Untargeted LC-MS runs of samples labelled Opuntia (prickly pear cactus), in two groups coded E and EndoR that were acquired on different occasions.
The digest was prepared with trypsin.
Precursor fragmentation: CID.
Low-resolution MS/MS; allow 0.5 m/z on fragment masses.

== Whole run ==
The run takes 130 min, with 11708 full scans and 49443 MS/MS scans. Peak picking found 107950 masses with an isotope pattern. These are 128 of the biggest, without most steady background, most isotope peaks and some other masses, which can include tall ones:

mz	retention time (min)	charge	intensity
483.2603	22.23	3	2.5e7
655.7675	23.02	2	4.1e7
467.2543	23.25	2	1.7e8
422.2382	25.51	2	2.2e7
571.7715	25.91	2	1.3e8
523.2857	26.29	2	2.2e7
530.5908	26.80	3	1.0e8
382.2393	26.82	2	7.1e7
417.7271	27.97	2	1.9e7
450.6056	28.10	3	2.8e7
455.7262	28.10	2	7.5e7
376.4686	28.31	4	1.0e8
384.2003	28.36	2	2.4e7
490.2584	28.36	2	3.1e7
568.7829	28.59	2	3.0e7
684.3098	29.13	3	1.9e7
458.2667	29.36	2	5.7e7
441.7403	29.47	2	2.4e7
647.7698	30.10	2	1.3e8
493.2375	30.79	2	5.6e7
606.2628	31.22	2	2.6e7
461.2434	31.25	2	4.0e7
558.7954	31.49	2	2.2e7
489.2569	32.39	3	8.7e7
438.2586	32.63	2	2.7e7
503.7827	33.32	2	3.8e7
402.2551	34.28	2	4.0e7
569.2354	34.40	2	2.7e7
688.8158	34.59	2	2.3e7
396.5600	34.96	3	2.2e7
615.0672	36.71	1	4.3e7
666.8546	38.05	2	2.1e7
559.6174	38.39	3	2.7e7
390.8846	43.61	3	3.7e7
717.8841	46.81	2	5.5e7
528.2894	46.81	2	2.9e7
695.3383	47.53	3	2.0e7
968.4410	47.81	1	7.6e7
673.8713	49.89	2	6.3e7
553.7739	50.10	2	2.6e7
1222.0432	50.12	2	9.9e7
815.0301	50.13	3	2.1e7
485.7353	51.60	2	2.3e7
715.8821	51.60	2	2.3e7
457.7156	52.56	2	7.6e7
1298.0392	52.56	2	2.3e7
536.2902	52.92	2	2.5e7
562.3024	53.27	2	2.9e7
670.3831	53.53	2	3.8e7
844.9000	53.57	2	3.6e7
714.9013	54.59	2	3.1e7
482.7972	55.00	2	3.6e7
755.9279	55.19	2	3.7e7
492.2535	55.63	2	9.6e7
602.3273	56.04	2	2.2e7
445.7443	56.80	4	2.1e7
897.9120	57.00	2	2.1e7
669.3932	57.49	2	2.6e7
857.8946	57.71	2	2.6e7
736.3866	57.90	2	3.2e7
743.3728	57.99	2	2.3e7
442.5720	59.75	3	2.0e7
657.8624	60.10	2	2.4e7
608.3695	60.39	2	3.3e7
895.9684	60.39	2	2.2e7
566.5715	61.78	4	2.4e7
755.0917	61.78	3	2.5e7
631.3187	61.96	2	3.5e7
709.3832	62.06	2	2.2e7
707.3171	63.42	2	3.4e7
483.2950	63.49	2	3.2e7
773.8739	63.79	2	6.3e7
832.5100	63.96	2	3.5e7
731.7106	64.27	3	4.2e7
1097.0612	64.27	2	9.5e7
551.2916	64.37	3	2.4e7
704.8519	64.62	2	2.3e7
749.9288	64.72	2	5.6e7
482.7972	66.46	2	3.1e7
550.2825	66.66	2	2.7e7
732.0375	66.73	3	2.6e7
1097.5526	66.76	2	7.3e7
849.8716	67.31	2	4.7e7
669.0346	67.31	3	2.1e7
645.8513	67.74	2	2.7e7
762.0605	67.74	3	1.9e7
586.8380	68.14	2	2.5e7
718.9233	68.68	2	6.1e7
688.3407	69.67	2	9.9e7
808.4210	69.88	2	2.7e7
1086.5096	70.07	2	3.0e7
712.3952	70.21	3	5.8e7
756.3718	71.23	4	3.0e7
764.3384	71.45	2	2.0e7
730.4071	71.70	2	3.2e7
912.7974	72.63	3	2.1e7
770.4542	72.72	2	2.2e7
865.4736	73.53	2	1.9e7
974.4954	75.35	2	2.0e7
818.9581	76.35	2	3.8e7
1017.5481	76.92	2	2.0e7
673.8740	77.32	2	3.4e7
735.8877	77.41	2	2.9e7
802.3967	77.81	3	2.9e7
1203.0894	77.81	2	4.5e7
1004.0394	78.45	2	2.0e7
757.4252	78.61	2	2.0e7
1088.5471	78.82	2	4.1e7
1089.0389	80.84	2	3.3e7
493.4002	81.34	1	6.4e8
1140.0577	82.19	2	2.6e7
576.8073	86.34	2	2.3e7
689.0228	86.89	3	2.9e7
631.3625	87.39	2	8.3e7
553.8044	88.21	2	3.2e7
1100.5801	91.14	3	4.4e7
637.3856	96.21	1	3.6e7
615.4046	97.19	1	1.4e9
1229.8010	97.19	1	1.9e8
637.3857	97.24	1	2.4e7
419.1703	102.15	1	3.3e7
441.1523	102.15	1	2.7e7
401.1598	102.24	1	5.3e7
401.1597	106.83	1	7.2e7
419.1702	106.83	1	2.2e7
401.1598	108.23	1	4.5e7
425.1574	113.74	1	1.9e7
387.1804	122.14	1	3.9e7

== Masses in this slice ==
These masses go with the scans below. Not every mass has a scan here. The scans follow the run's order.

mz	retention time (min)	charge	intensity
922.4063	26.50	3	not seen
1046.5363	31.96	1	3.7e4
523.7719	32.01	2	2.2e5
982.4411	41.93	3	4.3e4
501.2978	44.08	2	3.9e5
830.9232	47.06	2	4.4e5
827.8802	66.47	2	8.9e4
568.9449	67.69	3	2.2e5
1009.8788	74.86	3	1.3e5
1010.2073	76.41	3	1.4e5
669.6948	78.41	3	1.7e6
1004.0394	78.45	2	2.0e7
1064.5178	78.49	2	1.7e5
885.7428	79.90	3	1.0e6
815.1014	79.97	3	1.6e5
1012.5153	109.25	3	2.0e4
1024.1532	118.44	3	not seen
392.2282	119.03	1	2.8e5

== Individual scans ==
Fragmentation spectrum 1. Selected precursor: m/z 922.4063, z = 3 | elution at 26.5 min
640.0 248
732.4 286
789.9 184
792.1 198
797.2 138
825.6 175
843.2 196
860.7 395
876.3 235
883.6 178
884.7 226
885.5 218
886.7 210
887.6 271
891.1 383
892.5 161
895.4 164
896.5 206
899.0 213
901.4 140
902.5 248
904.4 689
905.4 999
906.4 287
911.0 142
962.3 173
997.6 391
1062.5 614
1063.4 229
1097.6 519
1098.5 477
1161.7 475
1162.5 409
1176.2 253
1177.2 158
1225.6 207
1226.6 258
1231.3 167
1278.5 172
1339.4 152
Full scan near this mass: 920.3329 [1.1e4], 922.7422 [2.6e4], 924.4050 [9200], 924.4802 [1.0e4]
Peak labels:
- 1278.5: y11
- 640.0: y11++
- 789.9: y14++ +DGK
- 825.6: y15++ +A
- 876.3: y16++ +T
- 962.3: y18++ +AT
- 997.6: y19++ +A
- 1097.6: y21++ +AE
- 1161.7: y22++ +Q
- 1225.6: y24++ +GA
- 860.7: y25+++ +E
- 899.0: y26+++ +D
- 843.2: b9
- 901.4: b19++
- 732.4: y13++ or y21+++
Assignment: ADEGAQAEAATTADGKPSEETQETDSR 0.90

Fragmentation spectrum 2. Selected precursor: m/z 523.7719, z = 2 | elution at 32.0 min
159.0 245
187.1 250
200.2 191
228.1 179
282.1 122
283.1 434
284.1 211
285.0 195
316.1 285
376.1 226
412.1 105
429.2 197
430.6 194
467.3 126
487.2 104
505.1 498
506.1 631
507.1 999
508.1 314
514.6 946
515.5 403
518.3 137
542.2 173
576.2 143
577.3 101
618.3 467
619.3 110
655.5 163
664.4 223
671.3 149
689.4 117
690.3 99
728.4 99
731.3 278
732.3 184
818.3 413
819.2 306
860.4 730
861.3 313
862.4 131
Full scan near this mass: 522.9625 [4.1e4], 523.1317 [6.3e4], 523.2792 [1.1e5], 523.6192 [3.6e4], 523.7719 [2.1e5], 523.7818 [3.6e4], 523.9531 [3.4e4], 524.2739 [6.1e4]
Peak labels:
- 376.1: y4
- 505.1: y5 +E
- 618.3: y6 +L
- 731.3: y7 +I
- 860.4: y8 +E
- 187.1: b2 +SV
- 316.1: b3 +E
- 429.2: b4 +I
- 542.2: b5 +L
- 671.3: b6 +E
- 728.4: b7 +G
- 487.2: y5-H2O
- 159.0: a2
- 514.6: parent-H2O++
- 619.3: y6 M+1
- 861.3: y8 M+1
Assignment: SVEILEGDGK 0.99

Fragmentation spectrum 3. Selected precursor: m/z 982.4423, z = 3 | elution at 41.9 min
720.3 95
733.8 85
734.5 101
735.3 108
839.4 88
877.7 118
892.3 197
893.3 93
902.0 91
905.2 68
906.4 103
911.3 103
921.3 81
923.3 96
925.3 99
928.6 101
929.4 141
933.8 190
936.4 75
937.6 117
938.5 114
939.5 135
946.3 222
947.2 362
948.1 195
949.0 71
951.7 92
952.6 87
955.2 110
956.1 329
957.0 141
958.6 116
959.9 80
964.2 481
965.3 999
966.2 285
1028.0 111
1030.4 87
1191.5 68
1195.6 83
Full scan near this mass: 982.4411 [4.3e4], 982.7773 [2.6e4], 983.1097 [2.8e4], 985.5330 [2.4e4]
Peak labels:
- 720.3: y6
- 892.3: y8 +GD
- 733.8: y13++
- 893.3: y8 M+1
Assignment: EWLESQGHHYIVTDDKDGDDSELEK 0.90

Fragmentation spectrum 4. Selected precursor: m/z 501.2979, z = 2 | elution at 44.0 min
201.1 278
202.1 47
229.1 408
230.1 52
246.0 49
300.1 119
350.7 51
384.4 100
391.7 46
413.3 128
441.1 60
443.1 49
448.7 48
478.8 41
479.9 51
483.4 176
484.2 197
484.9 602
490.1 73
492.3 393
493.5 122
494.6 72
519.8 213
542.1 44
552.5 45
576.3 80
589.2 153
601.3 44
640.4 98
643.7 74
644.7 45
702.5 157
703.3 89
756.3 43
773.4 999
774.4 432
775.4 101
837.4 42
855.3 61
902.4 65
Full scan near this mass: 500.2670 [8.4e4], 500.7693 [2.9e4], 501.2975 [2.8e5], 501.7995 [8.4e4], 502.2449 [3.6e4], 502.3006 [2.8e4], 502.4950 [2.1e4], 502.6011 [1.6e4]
Peak labels:
- 246.0: y2 +VK
- 589.2: y5 +ETL
- 702.5: y6 +L
- 773.4: y7 +A
- 902.4: y8 +E
- 229.1: b2 +VE
- 300.1: b3 +A
- 413.3: b4 +L
- 542.1: b5 +E
- 756.3: b7 +TL
- 855.3: b8 +V
- 837.4: b8-H2O
- 201.1: a2
- 492.3: parent-H2O++
- 703.3: y6 M+1
- 774.4: y7 M+1
Assignment: VEALETLVK 0.99

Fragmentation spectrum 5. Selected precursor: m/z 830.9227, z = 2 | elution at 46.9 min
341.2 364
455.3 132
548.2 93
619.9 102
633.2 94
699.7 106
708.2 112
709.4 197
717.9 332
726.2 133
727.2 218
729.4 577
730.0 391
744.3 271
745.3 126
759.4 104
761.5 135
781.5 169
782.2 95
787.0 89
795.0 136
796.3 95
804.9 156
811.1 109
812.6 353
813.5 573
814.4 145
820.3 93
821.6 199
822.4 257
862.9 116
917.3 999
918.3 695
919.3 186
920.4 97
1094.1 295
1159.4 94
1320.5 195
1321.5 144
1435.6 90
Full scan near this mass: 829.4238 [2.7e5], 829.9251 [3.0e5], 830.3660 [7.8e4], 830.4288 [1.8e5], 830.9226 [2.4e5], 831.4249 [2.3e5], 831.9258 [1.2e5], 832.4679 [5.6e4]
Peak labels:
- 341.2: y3 +PPK
- 455.3: y4 +N
- 820.3: y7 +SFM
- 917.3: y8 +P
- 1159.4: y10 +NQ
- 717.9: y13++ +SST
- 744.3: b7
- 1320.5: b12
- 726.2: b7-H2O
- 727.2: b7-NH3
- 745.3: b7 M+1
- 918.3: y8 M+1
- 1321.5: b12 M+1
Assignment: LLSSTNQPSFMNPPK 0.90

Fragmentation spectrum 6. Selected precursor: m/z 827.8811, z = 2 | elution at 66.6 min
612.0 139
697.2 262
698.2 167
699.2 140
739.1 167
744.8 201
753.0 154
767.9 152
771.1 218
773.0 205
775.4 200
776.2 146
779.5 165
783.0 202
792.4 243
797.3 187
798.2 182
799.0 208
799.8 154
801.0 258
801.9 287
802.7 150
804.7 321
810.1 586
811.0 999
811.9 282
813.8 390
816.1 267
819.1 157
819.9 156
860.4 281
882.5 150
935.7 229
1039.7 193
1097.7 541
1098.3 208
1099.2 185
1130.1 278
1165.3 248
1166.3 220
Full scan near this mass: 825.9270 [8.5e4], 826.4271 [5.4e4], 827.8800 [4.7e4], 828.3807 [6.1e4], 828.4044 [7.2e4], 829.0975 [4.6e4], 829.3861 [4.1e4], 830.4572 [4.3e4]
Peak labels:
- 775.4: y6
- 1165.3: y9 +DDC[Carbamidomethyl]
- 819.1: parent-H2O++
- 1166.3: y9 M+1
Assignment: YVNIDDC[Carbamidomethyl]WAELTR 0.90

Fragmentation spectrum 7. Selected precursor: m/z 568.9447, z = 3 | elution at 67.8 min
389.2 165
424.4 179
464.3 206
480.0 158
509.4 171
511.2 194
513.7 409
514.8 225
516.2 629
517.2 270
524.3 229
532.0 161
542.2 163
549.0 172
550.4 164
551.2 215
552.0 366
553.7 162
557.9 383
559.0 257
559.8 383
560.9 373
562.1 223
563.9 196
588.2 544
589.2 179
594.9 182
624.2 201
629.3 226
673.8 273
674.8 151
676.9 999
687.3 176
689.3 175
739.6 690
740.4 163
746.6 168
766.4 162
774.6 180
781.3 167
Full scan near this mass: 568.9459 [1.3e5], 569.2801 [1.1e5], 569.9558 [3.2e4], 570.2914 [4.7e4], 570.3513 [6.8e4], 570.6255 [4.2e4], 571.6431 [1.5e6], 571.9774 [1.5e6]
Peak labels: no ion series assigned
Assignment: no reliable match

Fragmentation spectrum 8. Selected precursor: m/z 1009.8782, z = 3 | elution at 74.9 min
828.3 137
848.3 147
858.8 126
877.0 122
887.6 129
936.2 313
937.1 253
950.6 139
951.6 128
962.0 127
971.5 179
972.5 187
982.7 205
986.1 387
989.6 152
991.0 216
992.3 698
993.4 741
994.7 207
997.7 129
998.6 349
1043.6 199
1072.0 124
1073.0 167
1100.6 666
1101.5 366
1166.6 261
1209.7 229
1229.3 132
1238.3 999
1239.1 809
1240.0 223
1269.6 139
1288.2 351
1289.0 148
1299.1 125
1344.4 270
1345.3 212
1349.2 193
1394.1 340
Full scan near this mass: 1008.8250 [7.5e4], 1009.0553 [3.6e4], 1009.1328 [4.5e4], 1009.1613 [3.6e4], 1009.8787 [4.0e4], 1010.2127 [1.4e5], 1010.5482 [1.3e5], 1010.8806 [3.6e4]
Peak labels:
- 887.6: y16++
- 936.2: y17++ +P
- 993.4: y18++ +N
- 1072.0: y20++ +GT
- 1100.6: y21++ +G
- 1209.7: y23++ +SM
- 1238.3: y24++ +G
- 1288.2: y25++ +V
- 1344.4: y26++ +L
- 1394.1: y27++ +V
- 998.6: b20-H2O++
- 858.8: b17++ or y25+++
- 1043.6: b11 or y19++
Assignment: QIVLVGSMGGTNPNHPLNALGNGNILIWK 0.90

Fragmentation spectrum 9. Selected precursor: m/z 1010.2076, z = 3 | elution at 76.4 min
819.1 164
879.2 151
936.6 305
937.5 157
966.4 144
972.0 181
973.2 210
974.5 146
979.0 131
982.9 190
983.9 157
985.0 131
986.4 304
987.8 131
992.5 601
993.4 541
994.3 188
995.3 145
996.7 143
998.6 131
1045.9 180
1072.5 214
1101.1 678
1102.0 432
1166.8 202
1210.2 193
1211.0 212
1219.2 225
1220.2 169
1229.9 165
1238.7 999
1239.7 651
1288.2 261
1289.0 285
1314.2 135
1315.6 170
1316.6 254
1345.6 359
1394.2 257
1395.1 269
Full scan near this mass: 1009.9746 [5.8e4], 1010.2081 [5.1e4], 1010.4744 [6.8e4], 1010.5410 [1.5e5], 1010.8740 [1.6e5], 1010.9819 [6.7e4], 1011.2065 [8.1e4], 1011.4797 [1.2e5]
Compared with scan 8, this peptide measures about 0.99 Da heavier. The peaks in common include scan 8's y17++, y20++, y24++, y25++ and y27++.
Peak labels:
- 936.6: y17++
- 1072.5: y20++ +GTN
- 1101.1: y21++ +G
- 1166.8: y22++ +M
- 1210.2: y23++ +S
- 1238.7: y24++ +G
- 1288.2: y25++ +V
- 1394.2: y27++ +VL
- 998.6: b20-H2O++ or y9-NH3
Assignment: QIVLVGSMGGTNPNHPLNALGN[Deamidated]GNILIWK 0.60; QIVLVGSMGGTNPNHPLNALGNGN[Deamidated]ILIWK 0.10; QIVLVGSMGGTNPNHPLN[Deamidated]ALGNGNILIWK 0.10; QIVLVGSMGGTNPN[Deamidated]HPLNALGNGNILIWK 0.05
Positional isomers that this scan does not fully resolve.

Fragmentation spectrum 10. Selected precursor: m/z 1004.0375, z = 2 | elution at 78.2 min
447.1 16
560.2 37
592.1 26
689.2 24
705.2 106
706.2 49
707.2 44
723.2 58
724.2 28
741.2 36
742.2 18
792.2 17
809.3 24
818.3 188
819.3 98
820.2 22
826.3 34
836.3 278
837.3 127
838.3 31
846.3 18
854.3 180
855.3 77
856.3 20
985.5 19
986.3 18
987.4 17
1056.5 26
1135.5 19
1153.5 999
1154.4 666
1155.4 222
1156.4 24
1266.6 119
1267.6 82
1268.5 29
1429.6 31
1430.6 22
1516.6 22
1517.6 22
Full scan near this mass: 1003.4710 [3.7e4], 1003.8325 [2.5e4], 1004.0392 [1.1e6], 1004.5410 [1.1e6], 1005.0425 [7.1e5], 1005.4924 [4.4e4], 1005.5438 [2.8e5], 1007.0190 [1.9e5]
Peak labels:
- 846.3: y7
- 1056.5: y9 +PL
- 1153.5: y10 +P
- 1266.6: y11 +L
- 1429.6: y12 +Y
- 1516.6: y13 +S
- 741.2: b6
- 854.3: b7 +L
- 1135.5: y10-H2O
- 560.2: b5-H2O
- 723.2: b6-H2O
- 836.3: b7-H2O
- 826.3: a7
- 742.2: b6 M+1
- 837.3: b7-H2O M+1
- 855.3: b7 M+1
- 1154.4: y10 M+1
- 1267.6: y11 M+1
- 1430.6: y12 M+1
- 1517.6: y13 M+1
Assignment: FETLSYLPPLTDEQLLK 0.90

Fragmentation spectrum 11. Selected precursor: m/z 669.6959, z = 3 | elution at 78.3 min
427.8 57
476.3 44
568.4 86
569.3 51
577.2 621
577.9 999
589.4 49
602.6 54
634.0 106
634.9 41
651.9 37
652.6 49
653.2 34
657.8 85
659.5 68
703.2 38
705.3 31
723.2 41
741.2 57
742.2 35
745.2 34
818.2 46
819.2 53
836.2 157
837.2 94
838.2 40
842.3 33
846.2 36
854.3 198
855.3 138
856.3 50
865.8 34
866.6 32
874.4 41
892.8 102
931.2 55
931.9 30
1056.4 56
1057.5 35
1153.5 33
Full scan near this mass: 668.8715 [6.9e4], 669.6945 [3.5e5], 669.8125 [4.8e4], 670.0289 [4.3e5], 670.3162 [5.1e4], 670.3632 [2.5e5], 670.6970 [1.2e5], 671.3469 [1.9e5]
Same neutral mass as scan 10, at another charge and at about the same time. Recurring here: that scan's b6, b7, y7, y9 and y10.
Peak labels:
- 745.2: y6
- 846.2: y7 +T
- 1056.4: y9 +PL
- 1153.5: y10 +P
- 577.2: y10++
- 634.0: y11++ +L
- 741.2: b6
- 854.3: b7 +L
- 476.3: b8++ +P
- 874.4: b15++
- 568.4: y10-H2O++
- 723.2: b6-H2O
- 836.2: b7-H2O
- 742.2: b6 M+1
- 837.2: b7-H2O M+1
- 855.3: b7 M+1
- 1057.5: y9 M+1
Assignment: FETLSYLPPLTDEQLLK 0.90

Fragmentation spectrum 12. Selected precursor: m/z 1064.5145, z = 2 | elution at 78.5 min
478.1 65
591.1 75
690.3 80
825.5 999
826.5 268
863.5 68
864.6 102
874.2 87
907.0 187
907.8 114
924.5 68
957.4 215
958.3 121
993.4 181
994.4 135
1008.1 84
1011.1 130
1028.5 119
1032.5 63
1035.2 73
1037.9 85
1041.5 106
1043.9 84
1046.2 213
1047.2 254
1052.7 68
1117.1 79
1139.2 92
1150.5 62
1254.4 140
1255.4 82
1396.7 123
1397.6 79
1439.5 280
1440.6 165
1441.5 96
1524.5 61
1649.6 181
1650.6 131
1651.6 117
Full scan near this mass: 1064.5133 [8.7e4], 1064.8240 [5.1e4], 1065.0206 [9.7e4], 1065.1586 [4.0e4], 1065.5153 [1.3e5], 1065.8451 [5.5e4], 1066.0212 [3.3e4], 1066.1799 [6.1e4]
Peak labels:
- 478.1: y4
- 591.1: y5 +L
- 690.3: y6 +V
- 924.5: y8 +SF
- 1254.4: y11 +DQS
- 1439.5: y13 +GQ
- 1649.6: y15 +PI
- 825.5: y15++
- 907.0: y16++ +Y
- 874.2: b8
- 1117.1: b10 +DQ
- 993.4: y9-H2O
- 1255.4: y11 M+1
- 1440.6: y13 M+1
Assignment: EADYPIGQDQSSFVLSLMK 0.99

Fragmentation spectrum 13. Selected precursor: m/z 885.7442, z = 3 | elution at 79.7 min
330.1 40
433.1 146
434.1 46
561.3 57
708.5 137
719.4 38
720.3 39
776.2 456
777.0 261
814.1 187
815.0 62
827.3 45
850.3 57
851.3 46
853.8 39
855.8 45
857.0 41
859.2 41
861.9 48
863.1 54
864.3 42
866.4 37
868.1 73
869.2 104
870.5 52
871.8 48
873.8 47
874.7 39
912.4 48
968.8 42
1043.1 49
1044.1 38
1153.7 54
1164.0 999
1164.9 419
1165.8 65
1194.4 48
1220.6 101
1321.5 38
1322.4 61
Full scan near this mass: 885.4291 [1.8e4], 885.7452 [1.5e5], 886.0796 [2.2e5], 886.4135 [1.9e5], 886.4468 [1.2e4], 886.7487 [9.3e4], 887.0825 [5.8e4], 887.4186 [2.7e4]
Peak labels: no ion series assigned
Assignment: no peptide assigned

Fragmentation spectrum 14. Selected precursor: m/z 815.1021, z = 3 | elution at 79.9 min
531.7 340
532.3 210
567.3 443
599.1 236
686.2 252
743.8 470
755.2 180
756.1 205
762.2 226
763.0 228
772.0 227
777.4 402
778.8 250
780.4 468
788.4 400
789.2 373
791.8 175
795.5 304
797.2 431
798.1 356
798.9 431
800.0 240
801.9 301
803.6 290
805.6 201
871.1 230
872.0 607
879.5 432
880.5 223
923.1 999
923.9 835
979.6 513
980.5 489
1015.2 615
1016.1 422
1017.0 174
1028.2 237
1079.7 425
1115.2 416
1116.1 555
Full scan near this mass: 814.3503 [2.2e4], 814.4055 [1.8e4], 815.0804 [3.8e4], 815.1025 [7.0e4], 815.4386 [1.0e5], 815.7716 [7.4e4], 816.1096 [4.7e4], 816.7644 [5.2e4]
Peak labels:
- 879.5: y15++
- 923.1: y16++ +S
- 979.6: y17++ +I
- 1015.2: y18++ +A
- 1079.7: y19++ +E
- 1115.2: y20++ +A
- 599.1: b6
- 686.2: b7 +S
- 795.5: b15-H2O++
Assignment: DVAEAISFSNLYAPEHLIINVK 0.90

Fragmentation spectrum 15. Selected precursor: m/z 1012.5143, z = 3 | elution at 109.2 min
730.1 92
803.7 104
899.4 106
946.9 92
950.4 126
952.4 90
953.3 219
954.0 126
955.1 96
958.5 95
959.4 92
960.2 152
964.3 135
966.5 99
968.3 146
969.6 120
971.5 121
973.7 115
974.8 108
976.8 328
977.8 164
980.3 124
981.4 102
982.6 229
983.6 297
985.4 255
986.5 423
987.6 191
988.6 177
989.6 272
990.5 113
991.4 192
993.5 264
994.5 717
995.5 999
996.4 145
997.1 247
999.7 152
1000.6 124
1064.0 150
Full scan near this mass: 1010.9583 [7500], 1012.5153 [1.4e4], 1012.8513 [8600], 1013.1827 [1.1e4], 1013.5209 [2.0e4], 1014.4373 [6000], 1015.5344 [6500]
Peak labels:
- 993.5: y9
- 986.5: b19++
Assignment: FVIDPQTEGMILIGEIGGTAEEDAAAFIK 0.60

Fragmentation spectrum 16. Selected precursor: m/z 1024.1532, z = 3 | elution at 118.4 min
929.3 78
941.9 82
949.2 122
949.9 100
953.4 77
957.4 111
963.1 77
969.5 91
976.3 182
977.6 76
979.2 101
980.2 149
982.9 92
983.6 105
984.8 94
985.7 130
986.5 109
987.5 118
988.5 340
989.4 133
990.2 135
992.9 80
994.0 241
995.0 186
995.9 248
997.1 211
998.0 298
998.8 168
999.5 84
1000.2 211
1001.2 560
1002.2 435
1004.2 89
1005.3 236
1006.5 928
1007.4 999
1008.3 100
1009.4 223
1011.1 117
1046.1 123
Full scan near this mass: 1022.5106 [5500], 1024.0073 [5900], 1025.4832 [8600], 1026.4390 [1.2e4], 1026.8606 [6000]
Peak labels: no ion series assigned
Assignment: no peptide assigned

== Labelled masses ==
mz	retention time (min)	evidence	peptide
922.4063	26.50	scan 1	ADEGAQAEAATTADGKPSEETQETDSR
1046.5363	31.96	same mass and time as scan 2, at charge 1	SVEILEGDGK
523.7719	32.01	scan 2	SVEILEGDGK
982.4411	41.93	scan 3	EWLESQGHHYIVTDDKDGDDSELEK
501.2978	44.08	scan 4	VEALETLVK
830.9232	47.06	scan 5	LLSSTNQPSFMNPPK
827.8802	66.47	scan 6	YVNIDDC[Carbamidomethyl]WAELTR
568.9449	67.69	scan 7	unknown
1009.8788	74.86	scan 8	QIVLVGSMGGTNPNHPLNALGNGNILIWK
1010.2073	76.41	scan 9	QIVLVGSMGGTNPNHPLNALGN[Deamidated]GNILIWK (site uncertain)
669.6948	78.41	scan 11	FETLSYLPPLTDEQLLK
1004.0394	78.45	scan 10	FETLSYLPPLTDEQLLK
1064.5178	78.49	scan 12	EADYPIGQDQSSFVLSLMK
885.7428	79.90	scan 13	unknown
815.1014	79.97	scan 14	DVAEAISFSNLYAPEHLIINVK
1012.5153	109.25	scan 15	FVIDPQTEGMILIGEIGGTAEEDAAAFIK (uncertain)
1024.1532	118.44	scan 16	unknown
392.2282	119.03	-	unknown